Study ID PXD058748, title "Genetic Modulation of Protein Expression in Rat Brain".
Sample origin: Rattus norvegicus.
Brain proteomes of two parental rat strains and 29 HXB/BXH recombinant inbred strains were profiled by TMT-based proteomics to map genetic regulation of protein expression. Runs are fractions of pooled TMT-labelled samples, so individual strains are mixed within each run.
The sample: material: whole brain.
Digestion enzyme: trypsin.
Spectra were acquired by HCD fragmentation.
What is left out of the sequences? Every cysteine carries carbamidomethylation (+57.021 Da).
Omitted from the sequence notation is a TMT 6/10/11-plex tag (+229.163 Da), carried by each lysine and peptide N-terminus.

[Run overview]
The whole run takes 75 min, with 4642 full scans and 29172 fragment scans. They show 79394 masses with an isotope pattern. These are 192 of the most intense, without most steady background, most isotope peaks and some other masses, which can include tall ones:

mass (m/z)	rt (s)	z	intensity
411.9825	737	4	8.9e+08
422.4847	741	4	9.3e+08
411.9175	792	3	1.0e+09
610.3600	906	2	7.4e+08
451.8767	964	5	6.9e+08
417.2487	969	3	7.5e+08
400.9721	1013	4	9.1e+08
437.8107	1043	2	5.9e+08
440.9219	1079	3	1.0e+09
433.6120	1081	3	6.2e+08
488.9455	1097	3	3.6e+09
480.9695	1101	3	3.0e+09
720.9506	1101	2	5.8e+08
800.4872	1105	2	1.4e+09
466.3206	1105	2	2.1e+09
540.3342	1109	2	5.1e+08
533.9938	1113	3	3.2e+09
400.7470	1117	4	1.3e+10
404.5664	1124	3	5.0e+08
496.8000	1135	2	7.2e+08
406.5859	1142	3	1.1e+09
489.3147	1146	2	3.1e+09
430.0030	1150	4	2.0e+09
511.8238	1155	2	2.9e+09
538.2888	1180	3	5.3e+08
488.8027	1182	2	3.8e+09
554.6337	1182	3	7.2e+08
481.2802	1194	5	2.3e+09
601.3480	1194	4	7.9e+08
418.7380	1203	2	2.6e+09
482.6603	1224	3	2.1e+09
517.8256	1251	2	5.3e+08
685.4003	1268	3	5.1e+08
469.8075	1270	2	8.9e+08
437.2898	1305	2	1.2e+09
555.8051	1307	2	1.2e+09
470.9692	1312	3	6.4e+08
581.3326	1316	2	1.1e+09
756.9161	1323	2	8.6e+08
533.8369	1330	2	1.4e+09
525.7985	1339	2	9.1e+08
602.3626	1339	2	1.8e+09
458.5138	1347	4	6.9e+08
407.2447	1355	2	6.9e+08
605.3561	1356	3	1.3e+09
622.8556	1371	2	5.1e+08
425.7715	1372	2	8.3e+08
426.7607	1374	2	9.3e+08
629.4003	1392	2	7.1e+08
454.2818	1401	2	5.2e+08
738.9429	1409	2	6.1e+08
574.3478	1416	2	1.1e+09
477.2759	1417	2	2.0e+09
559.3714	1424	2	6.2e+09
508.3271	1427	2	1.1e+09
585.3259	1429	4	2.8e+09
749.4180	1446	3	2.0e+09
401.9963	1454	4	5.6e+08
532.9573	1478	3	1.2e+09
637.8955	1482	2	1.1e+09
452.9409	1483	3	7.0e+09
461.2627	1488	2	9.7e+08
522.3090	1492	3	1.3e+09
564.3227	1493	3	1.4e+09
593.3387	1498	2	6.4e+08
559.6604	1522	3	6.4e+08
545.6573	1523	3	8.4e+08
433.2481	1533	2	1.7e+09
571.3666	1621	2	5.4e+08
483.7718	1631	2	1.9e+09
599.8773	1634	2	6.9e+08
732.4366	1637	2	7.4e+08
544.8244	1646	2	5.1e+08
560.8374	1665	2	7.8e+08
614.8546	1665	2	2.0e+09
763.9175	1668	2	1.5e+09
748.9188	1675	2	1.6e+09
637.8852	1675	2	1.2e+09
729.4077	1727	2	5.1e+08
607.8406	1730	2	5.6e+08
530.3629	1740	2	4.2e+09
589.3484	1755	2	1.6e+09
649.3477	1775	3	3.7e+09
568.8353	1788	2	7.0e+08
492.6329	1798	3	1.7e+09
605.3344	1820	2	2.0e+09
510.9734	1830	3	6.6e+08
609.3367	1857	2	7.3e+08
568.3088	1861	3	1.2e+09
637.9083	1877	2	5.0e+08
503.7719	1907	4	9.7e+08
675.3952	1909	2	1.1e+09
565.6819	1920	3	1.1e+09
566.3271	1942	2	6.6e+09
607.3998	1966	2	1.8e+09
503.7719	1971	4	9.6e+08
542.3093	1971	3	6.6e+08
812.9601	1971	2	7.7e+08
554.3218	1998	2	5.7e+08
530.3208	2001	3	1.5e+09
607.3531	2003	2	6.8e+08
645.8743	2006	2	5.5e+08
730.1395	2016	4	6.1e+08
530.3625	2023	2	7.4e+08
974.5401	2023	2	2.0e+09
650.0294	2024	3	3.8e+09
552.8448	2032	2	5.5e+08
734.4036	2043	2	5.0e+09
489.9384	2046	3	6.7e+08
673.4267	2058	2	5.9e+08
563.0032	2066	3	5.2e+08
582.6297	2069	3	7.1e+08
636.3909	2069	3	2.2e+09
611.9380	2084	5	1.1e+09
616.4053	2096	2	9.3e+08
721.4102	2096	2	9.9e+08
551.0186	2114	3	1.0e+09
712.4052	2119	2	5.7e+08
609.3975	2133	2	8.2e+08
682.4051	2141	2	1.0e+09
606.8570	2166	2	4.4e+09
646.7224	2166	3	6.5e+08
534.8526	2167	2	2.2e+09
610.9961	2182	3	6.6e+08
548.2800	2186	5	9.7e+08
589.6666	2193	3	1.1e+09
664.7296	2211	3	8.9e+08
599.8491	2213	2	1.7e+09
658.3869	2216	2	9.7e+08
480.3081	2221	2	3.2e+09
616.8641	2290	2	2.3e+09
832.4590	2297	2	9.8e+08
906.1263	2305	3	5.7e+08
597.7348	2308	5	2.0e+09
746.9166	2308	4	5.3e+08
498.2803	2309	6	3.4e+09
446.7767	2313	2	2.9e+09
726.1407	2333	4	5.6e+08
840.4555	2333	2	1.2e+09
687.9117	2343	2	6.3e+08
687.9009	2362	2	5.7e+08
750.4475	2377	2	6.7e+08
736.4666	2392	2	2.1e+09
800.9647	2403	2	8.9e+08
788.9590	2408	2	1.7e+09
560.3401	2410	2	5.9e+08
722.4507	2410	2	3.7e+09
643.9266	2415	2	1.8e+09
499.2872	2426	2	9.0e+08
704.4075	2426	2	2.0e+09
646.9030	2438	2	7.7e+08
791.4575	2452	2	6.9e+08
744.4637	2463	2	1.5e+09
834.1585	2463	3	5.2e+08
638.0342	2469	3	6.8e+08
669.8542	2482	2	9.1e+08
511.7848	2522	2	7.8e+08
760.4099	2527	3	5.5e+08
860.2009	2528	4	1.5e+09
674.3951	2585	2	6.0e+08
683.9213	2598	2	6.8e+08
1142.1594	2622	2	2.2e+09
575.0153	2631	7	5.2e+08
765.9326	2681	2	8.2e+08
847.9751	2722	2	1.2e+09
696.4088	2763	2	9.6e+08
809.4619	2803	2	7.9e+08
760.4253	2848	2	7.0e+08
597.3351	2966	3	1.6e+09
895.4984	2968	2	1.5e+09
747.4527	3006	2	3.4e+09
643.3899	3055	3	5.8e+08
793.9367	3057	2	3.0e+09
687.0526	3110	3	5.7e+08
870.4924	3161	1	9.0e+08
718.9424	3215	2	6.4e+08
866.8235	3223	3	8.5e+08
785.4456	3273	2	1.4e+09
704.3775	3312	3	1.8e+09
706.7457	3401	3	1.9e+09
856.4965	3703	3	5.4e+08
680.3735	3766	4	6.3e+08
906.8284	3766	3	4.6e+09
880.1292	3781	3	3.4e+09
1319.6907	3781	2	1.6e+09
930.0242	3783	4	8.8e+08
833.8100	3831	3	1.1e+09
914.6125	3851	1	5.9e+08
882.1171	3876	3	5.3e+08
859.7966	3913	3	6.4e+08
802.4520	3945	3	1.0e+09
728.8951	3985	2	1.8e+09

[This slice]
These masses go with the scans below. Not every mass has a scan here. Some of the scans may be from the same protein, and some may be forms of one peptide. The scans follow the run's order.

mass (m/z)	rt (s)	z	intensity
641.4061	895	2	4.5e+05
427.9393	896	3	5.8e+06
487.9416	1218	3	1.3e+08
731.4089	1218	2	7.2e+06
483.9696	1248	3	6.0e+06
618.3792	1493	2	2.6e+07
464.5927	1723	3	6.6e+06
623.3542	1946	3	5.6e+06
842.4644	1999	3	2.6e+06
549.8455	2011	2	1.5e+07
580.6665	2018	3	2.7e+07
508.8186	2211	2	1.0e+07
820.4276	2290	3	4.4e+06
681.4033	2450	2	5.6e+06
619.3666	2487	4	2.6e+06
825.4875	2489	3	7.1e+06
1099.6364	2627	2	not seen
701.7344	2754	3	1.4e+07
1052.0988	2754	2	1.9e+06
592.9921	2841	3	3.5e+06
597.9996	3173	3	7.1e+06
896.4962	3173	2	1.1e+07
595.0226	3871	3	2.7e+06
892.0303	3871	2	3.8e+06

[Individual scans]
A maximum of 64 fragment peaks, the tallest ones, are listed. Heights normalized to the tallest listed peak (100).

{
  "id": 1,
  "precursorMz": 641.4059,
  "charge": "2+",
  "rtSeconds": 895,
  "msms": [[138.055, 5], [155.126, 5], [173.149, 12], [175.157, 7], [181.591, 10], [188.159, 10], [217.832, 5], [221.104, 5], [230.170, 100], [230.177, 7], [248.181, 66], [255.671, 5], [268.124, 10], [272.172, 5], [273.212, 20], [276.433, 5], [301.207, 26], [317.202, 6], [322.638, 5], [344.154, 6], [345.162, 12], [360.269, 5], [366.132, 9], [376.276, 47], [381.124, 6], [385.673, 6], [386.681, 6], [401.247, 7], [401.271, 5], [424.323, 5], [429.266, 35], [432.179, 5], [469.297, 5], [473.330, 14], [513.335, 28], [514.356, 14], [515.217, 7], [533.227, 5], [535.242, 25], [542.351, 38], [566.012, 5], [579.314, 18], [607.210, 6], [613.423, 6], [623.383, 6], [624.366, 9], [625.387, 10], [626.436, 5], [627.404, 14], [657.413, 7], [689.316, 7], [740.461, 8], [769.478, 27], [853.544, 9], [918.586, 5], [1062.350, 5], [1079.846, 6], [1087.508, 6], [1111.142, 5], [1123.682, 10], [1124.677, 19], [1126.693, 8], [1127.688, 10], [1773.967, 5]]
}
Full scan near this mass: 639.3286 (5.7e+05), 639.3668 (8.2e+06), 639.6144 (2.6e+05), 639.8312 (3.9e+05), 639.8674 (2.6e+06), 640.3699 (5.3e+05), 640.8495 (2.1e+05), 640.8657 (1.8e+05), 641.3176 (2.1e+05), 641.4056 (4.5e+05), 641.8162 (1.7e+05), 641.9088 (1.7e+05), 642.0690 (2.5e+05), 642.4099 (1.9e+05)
Fragment assignments:
230.170	whole tag
273.212	a1
301.207	b1
376.276	y1
401.271	a2
429.266	b2
513.335	y2
514.356	a3
542.351	b3
623.383	y3-H2O
624.366	y3-NH3
740.461	y4
769.478	b5
853.544	y5
Assignment: AQLVQHK
How sure: highly likely, 95%
Source protein: Dystonin (Dst, A0A8I5ZQD4)

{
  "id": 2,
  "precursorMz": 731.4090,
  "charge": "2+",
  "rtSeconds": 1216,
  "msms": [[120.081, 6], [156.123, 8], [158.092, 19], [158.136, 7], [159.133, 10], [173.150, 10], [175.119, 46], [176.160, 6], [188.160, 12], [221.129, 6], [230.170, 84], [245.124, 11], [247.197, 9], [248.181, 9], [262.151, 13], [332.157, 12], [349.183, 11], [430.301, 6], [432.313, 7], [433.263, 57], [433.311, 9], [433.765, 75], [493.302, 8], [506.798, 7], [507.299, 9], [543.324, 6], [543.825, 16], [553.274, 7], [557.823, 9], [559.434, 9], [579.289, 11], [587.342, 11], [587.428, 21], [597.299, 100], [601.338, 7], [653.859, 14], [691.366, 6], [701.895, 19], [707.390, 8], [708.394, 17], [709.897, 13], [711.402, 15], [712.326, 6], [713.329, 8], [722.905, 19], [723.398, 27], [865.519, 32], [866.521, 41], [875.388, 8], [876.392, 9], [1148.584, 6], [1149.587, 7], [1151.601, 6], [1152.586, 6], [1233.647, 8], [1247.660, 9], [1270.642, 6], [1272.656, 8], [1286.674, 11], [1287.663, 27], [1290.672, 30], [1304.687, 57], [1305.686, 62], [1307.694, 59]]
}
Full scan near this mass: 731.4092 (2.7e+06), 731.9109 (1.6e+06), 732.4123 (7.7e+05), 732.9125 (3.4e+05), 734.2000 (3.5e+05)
Fragment assignments:
120.081	immonium F
158.092	y1-NH3
175.119	y1
230.170	whole tag
245.124	y2-NH3
262.151	y2
332.157	y3-NH3
349.183	y3
506.798	b4(2+)
507.299	b4(2+) iso1
559.434	a1
579.289	y5-H2O
587.428	b1
597.299	y5
712.326	y6
865.519	b3
875.388	y7
Assignment: KYDFTSSR
How sure: almost certain, 99%
Source protein: Very-long-chain enoyl-CoA reductase (Tecr, Q64232)

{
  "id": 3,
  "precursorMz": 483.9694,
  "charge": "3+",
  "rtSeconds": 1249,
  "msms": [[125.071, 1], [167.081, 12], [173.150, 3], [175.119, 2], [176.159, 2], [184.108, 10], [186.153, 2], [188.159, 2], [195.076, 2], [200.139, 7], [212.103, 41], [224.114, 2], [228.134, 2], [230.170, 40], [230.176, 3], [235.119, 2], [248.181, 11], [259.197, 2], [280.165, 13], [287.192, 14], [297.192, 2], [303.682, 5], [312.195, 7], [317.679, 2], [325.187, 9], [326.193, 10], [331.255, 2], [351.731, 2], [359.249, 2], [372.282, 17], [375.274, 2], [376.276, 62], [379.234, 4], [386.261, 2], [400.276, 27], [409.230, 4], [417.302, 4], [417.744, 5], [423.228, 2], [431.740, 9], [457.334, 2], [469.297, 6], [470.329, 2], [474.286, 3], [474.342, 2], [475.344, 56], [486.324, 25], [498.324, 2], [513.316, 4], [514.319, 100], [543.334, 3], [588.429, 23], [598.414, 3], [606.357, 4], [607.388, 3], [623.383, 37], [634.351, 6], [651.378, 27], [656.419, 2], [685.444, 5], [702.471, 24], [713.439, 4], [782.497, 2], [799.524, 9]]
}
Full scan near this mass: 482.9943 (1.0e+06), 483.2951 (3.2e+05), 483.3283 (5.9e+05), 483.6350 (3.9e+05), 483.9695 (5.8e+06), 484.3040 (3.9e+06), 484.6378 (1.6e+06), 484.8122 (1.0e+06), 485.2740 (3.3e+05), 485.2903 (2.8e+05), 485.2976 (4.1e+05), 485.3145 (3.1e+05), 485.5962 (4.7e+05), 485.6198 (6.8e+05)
Fragment assignments:
184.108	int. PN-CO
200.139	int. LN-CO
212.103	int. PN
228.134	int. LN
230.170	whole tag
235.119	int. HP
259.197	a1
287.192	b1
317.679	b4-NH3(2+)
325.187	int. PNI
326.193	b4(2+)
359.249	y1-NH3
372.282	a2
376.276	y1
400.276	b2
423.228	b6-NH3(2+)
431.740	b6(2+)
457.334	y2-H2O
475.344	y2
486.324	a3
514.319	b3
588.429	y3
623.383	a4
634.351	b4-NH3
651.378	b4
685.444	y4-NH3
702.471	y4
782.497	y5-NH3
799.524	y5
Assignment: GLNHPNIVK
How sure: almost certain, 99%
Source protein: non-specific serine/threonine protein kinase (Mark4, A0A0G2JTD8)

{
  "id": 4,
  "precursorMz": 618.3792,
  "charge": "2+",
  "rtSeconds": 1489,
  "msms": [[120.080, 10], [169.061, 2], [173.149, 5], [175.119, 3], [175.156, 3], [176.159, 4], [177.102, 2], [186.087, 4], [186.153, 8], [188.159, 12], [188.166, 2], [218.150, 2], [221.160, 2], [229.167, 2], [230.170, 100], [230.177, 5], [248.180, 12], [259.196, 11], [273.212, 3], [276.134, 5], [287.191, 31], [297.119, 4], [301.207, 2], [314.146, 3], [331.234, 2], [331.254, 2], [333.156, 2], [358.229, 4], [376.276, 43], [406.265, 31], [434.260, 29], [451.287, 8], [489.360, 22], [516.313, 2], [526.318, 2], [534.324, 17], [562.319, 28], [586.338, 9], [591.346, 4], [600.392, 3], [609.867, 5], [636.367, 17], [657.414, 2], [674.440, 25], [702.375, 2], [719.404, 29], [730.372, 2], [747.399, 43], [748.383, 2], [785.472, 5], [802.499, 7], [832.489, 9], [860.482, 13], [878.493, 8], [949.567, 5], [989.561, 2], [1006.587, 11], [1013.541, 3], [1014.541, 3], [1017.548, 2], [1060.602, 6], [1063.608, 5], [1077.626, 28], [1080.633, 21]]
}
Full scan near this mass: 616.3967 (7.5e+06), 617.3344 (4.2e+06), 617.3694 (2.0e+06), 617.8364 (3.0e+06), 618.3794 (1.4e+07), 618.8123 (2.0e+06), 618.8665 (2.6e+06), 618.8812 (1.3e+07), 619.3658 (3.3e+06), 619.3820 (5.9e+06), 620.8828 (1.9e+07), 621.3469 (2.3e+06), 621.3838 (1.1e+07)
Fragment assignments:
120.080	immonium F
186.087	int. QG
230.170	whole tag
259.196	a1
276.134	int. FQ
287.191	b1
314.146	int. QGQ
333.156	int. FQG
376.276	y1
406.265	a2
434.260	b2
489.360	y2
534.324	a3
562.319	b3
600.392	y3-NH3
609.867	precursor-NH3(2+)
657.414	y4-NH3
674.440	y4
719.404	a5
730.372	b5-NH3
747.399	b5
785.472	y5-NH3
802.499	y5
832.489	a6
860.482	b6
949.567	y6
Assignment: GFQGQLK
How sure: highly likely, 95%
Source protein: 5-oxoprolinase (Oplah, P97608)

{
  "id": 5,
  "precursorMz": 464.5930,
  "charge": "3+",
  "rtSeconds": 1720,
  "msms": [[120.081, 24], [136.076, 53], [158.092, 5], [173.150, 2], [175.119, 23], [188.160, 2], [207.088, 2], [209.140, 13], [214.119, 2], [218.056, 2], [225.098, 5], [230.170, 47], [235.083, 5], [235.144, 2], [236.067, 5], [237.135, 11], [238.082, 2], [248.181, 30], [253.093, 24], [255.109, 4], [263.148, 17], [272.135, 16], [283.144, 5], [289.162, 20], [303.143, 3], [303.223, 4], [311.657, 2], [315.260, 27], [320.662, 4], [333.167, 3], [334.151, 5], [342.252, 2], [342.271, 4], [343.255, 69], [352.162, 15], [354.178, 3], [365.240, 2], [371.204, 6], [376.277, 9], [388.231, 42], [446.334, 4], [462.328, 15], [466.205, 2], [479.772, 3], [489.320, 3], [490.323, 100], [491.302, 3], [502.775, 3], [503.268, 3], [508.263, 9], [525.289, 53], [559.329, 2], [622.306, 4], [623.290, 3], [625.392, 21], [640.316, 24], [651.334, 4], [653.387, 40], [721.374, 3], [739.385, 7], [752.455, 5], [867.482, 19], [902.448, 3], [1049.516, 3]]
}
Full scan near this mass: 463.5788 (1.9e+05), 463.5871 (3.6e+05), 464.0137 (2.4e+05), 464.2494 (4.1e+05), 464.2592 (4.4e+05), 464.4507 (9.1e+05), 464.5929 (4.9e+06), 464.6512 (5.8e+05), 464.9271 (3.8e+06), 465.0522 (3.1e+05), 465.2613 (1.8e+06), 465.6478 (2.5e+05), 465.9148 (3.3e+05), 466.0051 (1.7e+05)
Fragment assignments:
120.081	immonium F
136.076	immonium Y
158.092	y1-NH3
175.119	y1
209.140	int. HV-CO
214.119	int. VN
225.098	int. DH-CO
230.170	whole tag
237.135	int. HV
253.093	int. DH
263.148	y4(2+)
272.135	y2-NH3
289.162	y2
311.657	y5-H2O(2+)
315.260	a1
320.662	y5(2+)
343.255	b1
352.162	int. VDH
371.204	y3-NH3
388.231	y3
462.328	a2
466.205	int. DHVN
490.323	b2
502.775	b6(2+)
508.263	y4-NH3
525.289	y4
622.306	y5-H2O
623.290	y5-NH3
625.392	a3
640.316	y5
653.387	b3
721.374	y6-H2O
739.385	y6
752.455	b4
867.482	b5
902.448	y7
1049.516	y8
Assignment: IFYVDHVNR
How sure: almost certain, 99%
Source protein: HECT-type E3 ubiquitin transferase (Hecw2, D4ADD3)

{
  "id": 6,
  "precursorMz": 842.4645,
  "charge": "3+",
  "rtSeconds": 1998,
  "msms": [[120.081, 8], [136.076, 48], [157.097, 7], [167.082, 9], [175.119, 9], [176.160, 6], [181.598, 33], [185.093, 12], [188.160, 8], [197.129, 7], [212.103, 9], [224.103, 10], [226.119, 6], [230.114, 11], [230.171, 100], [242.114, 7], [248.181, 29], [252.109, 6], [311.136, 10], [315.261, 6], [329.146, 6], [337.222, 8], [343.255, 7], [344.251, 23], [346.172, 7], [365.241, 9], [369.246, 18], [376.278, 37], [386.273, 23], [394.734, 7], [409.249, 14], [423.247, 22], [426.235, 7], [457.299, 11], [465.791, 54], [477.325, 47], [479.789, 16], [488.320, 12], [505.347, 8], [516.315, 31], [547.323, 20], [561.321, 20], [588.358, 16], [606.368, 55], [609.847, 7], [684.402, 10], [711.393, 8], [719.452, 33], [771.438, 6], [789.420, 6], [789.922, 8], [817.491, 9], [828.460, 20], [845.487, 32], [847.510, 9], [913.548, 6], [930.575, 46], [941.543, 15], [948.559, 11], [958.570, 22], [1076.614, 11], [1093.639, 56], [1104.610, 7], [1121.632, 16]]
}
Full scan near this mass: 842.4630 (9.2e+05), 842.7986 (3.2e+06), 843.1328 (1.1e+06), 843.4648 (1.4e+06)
Fragment assignments:
120.081	immonium F
136.076	immonium Y
157.097	int. PS-CO
167.082	int. PS-H2O
185.093	int. PS
212.103	int. QT-H2O
224.103	int. PSG-H2O
230.114	int. QT
230.171	whole tag
242.114	int. PSG
329.146	int. PSGS
376.278	y1
386.273	b1
394.734	b5(2+)
423.247	b6(2+)
426.235	int. PASGL
477.325	y2
479.789	b7(2+)
505.347	a2
516.315	b2-NH3
561.321	b8(2+)
588.358	y3-H2O
606.368	y3
609.847	b9(2+)
684.402	b4-NH3
719.452	y4
771.438	b5-NH3
789.420	b13(2+)
789.922	b13(2+) iso1
817.491	a6
828.460	b6-NH3
845.487	b6
847.510	y5
930.575	a7
941.543	b7-NH3
948.559	y6
958.570	b7
1076.614	y7
1093.639	a8
1104.610	b8-NH3
1121.632	b8
Assignment: RFPASGLYPSGSQTQIETK
How sure: almost certain, 99%
Source protein: Dystonin (Dst, A0A8I5ZQD4)

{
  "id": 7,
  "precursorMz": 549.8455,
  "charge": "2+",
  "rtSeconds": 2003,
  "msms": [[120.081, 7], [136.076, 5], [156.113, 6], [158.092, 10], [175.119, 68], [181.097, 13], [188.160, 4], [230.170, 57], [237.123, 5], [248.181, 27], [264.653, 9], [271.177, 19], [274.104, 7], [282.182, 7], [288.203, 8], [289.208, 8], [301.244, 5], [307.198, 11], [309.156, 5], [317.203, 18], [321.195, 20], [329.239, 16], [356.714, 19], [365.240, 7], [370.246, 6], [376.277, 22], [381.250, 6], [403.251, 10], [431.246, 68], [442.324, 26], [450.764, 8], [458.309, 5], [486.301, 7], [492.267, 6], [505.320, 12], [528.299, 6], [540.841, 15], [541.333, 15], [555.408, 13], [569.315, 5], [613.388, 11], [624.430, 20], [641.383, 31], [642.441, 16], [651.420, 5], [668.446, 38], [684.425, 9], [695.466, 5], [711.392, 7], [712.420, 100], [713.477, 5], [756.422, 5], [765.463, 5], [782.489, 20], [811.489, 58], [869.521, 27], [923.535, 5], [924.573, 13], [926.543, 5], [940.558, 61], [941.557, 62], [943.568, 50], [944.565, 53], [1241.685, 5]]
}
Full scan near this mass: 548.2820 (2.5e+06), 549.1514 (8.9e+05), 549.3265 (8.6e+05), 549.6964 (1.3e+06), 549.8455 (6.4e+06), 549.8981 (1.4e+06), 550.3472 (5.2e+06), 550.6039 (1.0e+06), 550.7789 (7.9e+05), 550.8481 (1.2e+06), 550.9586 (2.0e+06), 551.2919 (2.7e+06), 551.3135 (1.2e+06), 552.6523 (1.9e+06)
Fragment assignments:
158.092	y1-NH3
175.119	y1
230.170	whole tag
271.177	y2-NH3
282.182	int. PLA
288.203	y2
289.208	a1
317.203	b1
370.246	y3-NH3
381.250	int. PLAV
403.251	a2
431.246	b2
458.309	y4
528.299	b3
540.841	precursor-H2O(2+)
541.333	precursor-NH3(2+)
613.388	a4
641.383	b4
651.420	y6-NH3
668.446	y6
684.425	a5
712.420	b5
765.463	y7-NH3
782.489	y7
811.489	b6
924.573	b7
Assignment: SNPLAVLR
How sure: almost certain, 99%
Source protein: (Lyso)-N-acylphosphatidylethanolamine lipase (Abhd4, A0A8I6ADA8)

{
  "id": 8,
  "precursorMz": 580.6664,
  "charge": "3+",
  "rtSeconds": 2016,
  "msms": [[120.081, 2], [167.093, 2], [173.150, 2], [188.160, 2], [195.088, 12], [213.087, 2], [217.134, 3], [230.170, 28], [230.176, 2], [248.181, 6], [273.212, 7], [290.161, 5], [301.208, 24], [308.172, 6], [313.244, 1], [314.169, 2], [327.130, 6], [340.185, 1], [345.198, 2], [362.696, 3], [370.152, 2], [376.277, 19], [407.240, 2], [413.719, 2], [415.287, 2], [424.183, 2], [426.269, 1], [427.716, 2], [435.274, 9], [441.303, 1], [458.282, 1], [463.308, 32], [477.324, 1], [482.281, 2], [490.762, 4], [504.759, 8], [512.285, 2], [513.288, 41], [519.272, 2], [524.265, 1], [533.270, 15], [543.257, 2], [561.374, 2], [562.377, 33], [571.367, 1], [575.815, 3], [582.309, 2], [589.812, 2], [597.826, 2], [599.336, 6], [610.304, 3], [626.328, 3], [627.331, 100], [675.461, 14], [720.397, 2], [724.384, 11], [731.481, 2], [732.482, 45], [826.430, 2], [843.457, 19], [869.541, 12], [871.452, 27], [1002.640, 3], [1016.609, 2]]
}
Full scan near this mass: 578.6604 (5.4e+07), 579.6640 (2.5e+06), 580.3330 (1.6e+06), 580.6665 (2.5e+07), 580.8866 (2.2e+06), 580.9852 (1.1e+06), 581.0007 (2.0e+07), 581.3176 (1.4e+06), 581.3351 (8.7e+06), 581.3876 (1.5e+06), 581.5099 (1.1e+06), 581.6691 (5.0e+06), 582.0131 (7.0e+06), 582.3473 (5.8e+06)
Fragment assignments:
120.081	immonium F
167.093	int. HG-CO
195.088	int. HG
213.087	int. PD
230.170	whole tag
273.212	a1
301.208	b1
308.172	int. HGI
327.130	int. PDN
376.277	y1
407.240	int. HGIV
424.183	int. PDNP
426.269	y6-H2O(2+)
435.274	y6(2+)
463.308	y2
504.759	b7(2+)
513.288	b3
524.265	b8-H2O(2+)
533.270	b8(2+)
562.377	y3
589.812	b9(2+)
599.336	a4
610.304	b4-NH3
627.331	b4
675.461	y4
720.397	y11(2+)
724.384	b5
732.482	y5
843.457	a6
869.541	y6
871.452	b6
1016.609	y7
Assignment: APDNPFHGIVSK
How sure: almost certain, 99%
Source protein: Vacuolar protein sorting-associated protein 53 homolog (Vps53, A6HGU5)

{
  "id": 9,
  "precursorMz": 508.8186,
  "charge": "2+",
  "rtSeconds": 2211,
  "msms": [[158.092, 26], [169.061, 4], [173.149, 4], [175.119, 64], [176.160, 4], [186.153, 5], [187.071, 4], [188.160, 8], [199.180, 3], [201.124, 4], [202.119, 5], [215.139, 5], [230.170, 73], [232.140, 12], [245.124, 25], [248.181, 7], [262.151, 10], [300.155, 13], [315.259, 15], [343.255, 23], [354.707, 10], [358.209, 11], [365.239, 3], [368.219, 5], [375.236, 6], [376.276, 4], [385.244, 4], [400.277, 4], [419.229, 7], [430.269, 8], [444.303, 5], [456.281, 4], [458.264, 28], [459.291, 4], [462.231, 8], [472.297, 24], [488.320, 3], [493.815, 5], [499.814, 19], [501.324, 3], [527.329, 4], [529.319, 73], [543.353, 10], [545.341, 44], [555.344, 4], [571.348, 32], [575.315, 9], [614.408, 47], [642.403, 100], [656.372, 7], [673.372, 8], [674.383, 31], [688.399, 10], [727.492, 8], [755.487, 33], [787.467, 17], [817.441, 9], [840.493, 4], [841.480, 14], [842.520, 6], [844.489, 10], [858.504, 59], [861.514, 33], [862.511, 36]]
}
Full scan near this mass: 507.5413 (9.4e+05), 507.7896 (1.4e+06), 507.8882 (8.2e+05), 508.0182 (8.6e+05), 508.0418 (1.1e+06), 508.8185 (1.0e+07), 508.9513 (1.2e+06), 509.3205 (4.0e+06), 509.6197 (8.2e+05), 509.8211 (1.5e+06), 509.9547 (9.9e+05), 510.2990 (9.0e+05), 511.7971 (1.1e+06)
Fragment assignments:
158.092	y1-NH3
169.061	int. EG-H2O
175.119	y1
187.071	int. EG
201.124	int. LS
230.170	whole tag
245.124	y2-NH3
262.151	y2
300.155	int. EGL
315.259	a1
343.255	b1
358.209	y3-NH3
375.236	y3
444.303	a2
472.297	b2
488.320	y4
499.814	precursor-H2O(2+)
501.324	a3
527.329	y5-H2O
529.319	b3
545.341	y5
614.408	a4
642.403	b4
656.372	y6-H2O
674.383	y6
727.492	a5
755.487	b5
842.520	b6
Assignment: LEGLLSR
How sure: almost certain, 99%
Source protein: 5-oxoprolinase (Oplah, P97608)

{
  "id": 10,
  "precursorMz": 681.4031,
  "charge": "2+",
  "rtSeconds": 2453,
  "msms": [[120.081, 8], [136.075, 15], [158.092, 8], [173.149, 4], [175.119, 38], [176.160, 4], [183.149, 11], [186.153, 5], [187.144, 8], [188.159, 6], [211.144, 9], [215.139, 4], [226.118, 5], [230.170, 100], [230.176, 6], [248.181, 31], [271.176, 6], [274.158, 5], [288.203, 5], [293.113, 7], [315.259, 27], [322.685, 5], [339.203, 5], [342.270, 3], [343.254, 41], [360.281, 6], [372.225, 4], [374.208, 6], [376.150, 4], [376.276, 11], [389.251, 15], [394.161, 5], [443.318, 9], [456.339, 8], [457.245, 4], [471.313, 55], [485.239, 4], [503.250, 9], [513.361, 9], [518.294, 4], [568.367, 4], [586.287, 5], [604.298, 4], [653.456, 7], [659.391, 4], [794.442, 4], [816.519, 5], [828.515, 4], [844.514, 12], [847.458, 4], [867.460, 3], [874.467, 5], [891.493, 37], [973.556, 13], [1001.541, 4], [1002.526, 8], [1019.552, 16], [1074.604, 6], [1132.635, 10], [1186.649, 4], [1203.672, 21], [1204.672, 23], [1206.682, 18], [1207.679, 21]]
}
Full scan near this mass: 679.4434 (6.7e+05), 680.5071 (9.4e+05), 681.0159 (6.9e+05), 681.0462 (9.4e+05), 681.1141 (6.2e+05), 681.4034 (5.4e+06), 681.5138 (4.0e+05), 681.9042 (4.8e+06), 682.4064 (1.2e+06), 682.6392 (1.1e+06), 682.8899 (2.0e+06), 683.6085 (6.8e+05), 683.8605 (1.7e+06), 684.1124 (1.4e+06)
Fragment assignments:
136.075	immonium Y
158.092	y1-NH3
175.119	y1
183.149	int. PL-CO
187.144	int. TL-CO
211.144	int. PL
215.139	int. TL
226.118	int. QP
230.170	whole tag
271.176	y2-NH3
288.203	y2
293.113	int. YE
315.259	a1
339.203	int. QPL
343.254	b1
372.225	y3-NH3
374.208	int. PLY
376.150	int. YET-H2O
389.251	y3
394.161	int. YET
443.318	a2
471.313	b2
503.250	int. PLYE
518.294	y4
568.367	b3
604.298	int. PLYET
794.442	y6
816.519	a5
844.514	b5
874.467	y7-NH3
891.493	y7
973.556	b6
1001.541	y8-H2O
1002.526	y8-NH3
1019.552	y8
1074.604	b7
Assignment: LQPLYETLR
How sure: almost certain, 99%
Source protein: Dystonin (Dst, A0A8I5ZQD4)

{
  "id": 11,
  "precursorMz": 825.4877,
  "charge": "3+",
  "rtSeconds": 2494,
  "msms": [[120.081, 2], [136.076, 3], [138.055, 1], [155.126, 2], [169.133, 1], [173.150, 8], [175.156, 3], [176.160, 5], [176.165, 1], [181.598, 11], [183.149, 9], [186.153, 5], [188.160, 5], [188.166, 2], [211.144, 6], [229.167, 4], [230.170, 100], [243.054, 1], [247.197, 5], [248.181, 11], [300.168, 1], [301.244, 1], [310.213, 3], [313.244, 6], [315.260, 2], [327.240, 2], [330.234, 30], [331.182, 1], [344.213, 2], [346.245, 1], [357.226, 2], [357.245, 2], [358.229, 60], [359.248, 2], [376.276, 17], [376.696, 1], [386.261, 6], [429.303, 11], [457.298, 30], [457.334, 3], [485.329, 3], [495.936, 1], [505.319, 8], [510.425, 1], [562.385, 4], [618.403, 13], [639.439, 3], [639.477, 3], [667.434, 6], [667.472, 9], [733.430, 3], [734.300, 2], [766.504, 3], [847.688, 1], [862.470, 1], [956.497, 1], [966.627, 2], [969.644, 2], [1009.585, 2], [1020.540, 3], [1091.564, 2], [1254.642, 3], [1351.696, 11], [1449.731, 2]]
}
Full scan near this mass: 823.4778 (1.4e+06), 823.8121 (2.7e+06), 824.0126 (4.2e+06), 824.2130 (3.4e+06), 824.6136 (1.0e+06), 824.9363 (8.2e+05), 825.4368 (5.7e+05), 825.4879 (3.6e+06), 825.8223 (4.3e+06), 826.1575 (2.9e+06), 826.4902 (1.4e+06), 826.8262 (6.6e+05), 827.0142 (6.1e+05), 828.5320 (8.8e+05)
Fragment assignments:
120.081	immonium F
183.149	int. PI-CO
211.144	int. PI
230.170	whole tag
310.213	int. VPI
330.234	a1
358.229	b1
359.248	y1-NH3
376.276	y1
429.303	a2
457.298	b2
457.334	int. VK
505.319	y2
562.385	b6(2+)
618.403	y3
639.439	a4
667.434	b4
667.472	int. PIVK
733.430	y4
766.504	b5
862.470	y5
1009.585	y14(2+)
1020.540	y7
1254.642	y9
1351.696	y10
Assignment: QVPIVKPSFGTEDLEK
How sure: almost certain, 99%
Source protein: Dystonin (Dst, A0A8I5ZQD4)

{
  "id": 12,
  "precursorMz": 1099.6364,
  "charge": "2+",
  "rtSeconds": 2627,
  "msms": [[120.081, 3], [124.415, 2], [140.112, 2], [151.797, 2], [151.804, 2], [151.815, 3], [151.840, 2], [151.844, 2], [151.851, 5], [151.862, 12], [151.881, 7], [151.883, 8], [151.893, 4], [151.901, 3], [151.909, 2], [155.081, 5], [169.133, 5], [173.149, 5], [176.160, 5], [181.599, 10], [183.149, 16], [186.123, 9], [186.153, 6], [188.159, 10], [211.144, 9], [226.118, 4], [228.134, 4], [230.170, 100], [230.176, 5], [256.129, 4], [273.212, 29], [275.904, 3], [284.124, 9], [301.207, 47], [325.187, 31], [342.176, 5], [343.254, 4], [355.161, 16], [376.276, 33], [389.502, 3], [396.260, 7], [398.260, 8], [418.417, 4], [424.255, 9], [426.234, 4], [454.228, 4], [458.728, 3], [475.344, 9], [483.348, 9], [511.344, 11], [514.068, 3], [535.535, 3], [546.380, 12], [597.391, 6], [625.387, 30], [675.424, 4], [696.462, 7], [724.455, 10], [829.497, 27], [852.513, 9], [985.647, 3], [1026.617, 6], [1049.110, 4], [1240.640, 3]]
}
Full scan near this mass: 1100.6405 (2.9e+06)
Fragment assignments:
120.081	immonium F
230.170	whole tag
273.212	a1
284.124	int. PGE
301.207	b1
325.187	int. PLN
342.176	int. NVQ
355.161	int. PGEA
376.276	y1
398.260	b2
424.255	int. PLNV
454.228	int. PGEAV
475.344	y2
483.348	a3
511.344	b3
546.380	y3
597.391	a4
625.387	b4
675.424	y4
696.462	a5
724.455	b5
829.497	y6
852.513	b6
Assignment: APLNVQFSSPVPGEAVK
How sure: almost certain, 99%
Source protein: Filamin B (Flnb, A0A0G2JXT8)

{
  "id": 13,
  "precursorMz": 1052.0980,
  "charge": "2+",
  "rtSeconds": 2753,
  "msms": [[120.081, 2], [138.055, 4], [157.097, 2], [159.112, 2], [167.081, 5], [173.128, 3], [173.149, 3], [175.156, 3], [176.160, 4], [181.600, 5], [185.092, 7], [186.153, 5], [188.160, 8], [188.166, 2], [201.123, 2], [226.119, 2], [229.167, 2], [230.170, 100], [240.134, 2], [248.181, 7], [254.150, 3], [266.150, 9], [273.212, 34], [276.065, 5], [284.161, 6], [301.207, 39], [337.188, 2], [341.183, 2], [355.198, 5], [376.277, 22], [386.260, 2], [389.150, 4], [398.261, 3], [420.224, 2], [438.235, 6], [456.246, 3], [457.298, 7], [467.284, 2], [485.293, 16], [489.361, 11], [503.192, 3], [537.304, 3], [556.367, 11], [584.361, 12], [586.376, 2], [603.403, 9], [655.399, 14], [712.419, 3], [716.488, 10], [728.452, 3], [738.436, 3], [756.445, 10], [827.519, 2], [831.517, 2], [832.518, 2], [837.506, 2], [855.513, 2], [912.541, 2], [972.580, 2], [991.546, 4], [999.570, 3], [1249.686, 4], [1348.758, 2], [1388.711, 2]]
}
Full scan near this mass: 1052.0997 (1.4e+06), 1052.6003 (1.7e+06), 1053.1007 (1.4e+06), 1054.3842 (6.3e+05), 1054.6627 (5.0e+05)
Fragment assignments:
157.097	int. VG
167.081	int. PS-H2O
173.128	int. TV-CO
185.092	int. PS
201.123	int. TV
230.170	whole tag
266.150	int. PSV-H2O
273.212	a1
276.065	int. CD
284.161	int. PSV
301.207	b1
355.198	int. PSVA
376.277	y1
389.150	int. ICD
398.261	b2
456.246	int. DLNL
457.298	a3
467.284	b3-H2O
485.293	b3
489.361	y2
503.192	int. CDLN
556.367	a4
584.361	b4
586.376	y3-NH3
603.403	y3
655.399	b5
716.488	y4
728.452	a6
738.436	b6-H2O
756.445	b6
827.519	a7
831.517	y5
832.518	y5 iso1
837.506	b7-H2O
855.513	b7
912.541	b8
991.546	y6
999.570	b9
Assignment: APSVATVGSICDLNLK
How sure: almost certain, 99%
Source protein: Filamin B (Flnb, A0A0G2JXT8)

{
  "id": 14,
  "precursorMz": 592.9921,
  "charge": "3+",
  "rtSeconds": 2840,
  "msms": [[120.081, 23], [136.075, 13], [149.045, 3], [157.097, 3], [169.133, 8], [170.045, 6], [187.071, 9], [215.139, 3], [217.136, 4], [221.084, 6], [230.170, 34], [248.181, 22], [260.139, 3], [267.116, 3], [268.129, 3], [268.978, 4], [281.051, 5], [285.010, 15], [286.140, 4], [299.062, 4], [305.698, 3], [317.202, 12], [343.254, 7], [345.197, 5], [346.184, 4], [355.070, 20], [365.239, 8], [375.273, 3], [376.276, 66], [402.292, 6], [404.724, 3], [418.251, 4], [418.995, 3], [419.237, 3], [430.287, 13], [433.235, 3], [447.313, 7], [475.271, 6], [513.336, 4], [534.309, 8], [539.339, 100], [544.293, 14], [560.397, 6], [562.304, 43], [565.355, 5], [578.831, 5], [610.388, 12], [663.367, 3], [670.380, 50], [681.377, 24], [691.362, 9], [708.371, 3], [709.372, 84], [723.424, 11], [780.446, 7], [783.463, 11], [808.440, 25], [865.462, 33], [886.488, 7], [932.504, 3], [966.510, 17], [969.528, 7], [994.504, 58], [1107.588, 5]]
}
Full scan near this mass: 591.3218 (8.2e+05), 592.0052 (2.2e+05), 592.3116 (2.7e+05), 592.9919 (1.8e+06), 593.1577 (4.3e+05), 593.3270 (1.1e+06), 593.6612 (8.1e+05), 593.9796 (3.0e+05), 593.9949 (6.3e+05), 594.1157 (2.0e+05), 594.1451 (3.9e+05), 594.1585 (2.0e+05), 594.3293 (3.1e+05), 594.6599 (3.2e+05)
Fragment assignments:
120.081	immonium F
136.075	immonium Y
157.097	int. VG
187.071	int. GE
230.170	whole tag
268.129	int. VGE-H2O
286.140	int. VGE
317.202	b1
376.276	y1
418.251	b2
475.271	b3
534.309	a4
539.339	y2
544.293	b4-H2O
562.304	b4
670.380	y3
681.377	a5
691.362	b5-H2O
709.372	b5
780.446	a6
783.463	y4
808.440	b6
865.462	b7
966.510	a8
969.528	y6
994.504	b8
1107.588	b9
Assignment: STGSFVGELMYK
How sure: almost certain, 99%
Source protein: Electrogenic aspartate/glutamate antiporter SLC25A13, mitochondrial (Slc25a13, F1LZW6)

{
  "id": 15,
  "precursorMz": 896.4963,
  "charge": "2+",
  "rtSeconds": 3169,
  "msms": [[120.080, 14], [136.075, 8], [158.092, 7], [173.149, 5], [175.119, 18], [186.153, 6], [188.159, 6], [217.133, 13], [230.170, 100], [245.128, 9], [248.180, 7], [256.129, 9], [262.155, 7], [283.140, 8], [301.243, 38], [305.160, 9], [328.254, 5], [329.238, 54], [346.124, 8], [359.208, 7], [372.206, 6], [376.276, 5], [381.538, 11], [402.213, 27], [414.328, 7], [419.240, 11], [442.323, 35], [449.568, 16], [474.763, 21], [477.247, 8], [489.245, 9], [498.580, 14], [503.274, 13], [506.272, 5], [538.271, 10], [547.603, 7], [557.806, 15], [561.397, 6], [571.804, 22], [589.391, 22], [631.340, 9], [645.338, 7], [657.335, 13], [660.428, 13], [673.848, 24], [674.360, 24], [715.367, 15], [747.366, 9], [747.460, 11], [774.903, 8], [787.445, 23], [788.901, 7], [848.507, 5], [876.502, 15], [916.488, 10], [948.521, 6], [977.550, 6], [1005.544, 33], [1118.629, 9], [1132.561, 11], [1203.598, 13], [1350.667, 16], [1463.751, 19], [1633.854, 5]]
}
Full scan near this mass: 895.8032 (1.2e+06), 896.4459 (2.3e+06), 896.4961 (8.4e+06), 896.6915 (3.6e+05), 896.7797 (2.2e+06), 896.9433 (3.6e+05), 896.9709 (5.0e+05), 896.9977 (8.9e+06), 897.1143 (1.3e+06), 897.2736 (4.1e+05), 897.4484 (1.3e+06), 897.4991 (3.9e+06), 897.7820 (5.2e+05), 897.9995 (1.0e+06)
Fragment assignments:
120.080	immonium F
158.092	y1-NH3
175.119	y1
217.133	int. PF-CO
230.170	whole tag
245.128	int. PF
256.129	int. PAS
301.243	a1
305.160	y2-NH3
329.238	b1
346.124	int. SEE
402.213	y3-NH3
414.328	a2
419.240	y3
442.323	b2
489.245	y4-NH3
506.272	y4
561.397	a3
589.391	b3
657.335	y6-NH3
660.428	b4
674.360	y6
747.460	b5
787.445	y7
848.507	a6
876.502	b6
916.488	y8
977.550	a7
1005.544	b7
1118.629	b8
1132.561	y10
1203.598	y11
1350.667	y12
1463.751	y13
Assignment: VLFASEEIPASPFR
How sure: almost certain, 99%
Source protein: Filamin B (Flnb, A0A0G2JXT8)

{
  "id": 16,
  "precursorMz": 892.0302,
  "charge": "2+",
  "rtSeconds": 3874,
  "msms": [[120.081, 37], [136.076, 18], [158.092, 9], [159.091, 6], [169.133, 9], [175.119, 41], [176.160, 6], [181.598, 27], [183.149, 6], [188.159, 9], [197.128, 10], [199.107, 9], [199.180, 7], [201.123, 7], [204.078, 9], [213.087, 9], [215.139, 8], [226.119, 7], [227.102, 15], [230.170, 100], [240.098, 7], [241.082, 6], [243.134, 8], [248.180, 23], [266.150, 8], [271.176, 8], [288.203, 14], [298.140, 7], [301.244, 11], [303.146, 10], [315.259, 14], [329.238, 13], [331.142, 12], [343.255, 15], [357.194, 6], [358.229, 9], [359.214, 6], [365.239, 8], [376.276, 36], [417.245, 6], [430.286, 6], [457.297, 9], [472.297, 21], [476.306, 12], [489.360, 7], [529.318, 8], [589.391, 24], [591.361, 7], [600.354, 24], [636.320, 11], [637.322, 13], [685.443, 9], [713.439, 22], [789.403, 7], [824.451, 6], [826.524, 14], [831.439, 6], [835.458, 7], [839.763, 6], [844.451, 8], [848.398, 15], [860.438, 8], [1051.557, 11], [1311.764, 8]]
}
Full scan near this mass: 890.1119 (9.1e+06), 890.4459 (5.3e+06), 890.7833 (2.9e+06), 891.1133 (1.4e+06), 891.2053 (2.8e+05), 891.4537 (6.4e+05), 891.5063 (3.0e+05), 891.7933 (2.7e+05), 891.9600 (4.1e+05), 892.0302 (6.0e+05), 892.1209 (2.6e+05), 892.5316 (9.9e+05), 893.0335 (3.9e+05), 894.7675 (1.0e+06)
Fragment assignments:
158.092	y1-NH3
175.119	y1
230.170	whole tag
271.176	y2-NH3
288.203	y2
315.259	a1
343.255	b1
417.245	y3
472.297	b2
600.354	b3
685.443	a4
713.439	b4
826.524	b5
844.451	y7
1311.764	y11
Assignment: LEQLILGQLEELR
How sure: almost certain, 99%
Source protein: Kinesin-like protein (Kifc2, A0A0G2K857)

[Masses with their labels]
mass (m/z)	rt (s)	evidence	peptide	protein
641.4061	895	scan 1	AQLVQHK	Dst
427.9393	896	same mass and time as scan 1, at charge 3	AQLVQHK	Dst
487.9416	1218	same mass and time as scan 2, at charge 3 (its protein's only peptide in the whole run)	KYDFTSSR	Tecr (rests on one peptide)
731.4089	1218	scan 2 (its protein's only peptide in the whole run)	KYDFTSSR	Tecr (rests on one peptide)
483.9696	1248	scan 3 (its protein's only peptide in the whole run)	GLNHPNIVK	Mark4 (rests on one peptide)
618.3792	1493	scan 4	GFQGQLK	Oplah
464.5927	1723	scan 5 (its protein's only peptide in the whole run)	IFYVDHVNR	Hecw2 (rests on one peptide)
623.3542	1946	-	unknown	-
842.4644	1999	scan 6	RFPASGLYPSGSQTQIETK	Dst
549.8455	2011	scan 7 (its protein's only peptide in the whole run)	SNPLAVLR	Abhd4 (rests on one peptide)
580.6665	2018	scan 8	APDNPFHGIVSK	Vps53
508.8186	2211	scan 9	LEGLLSR	Oplah
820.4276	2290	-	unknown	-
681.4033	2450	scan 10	LQPLYETLR	Dst
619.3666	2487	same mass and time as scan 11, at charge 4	QVPIVKPSFGTEDLEK	Dst
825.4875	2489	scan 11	QVPIVKPSFGTEDLEK	Dst
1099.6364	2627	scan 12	APLNVQFSSPVPGEAVK	Flnb
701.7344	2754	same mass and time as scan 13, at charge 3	APSVATVGSICDLNLK	Flnb
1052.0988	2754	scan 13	APSVATVGSICDLNLK	Flnb
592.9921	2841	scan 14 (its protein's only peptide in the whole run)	STGSFVGELMYK	Slc25a13 (rests on one peptide)
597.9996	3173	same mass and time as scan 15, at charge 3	VLFASEEIPASPFR	Flnb
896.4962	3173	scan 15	VLFASEEIPASPFR	Flnb
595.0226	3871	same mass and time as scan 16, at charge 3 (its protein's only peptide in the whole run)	LEQLILGQLEELR	Kifc2 (rests on one peptide)
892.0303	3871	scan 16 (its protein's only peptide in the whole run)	LEQLILGQLEELR	Kifc2 (rests on one peptide)

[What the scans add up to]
- Scans 1, 6, 10 and 11: 4 peptides of Dystonin (Dst, A0A8I5ZQD4). These scans cover residues 4487-4502, 6191-6199, 6835-6841 and 7216-7234 of its 7701 residues.
- Scans 4 and 9: 2 peptides of 5-oxoprolinase (Oplah, P97608). These scans cover residues 176-182 and 255-261 of its 1288 residues.
- Scans 12, 13 and 15: 3 peptides of Filamin B (Flnb, A0A0G2JXT8). These scans cover residues 823-836, 878-894 and 2105-2120 of its 2602 residues.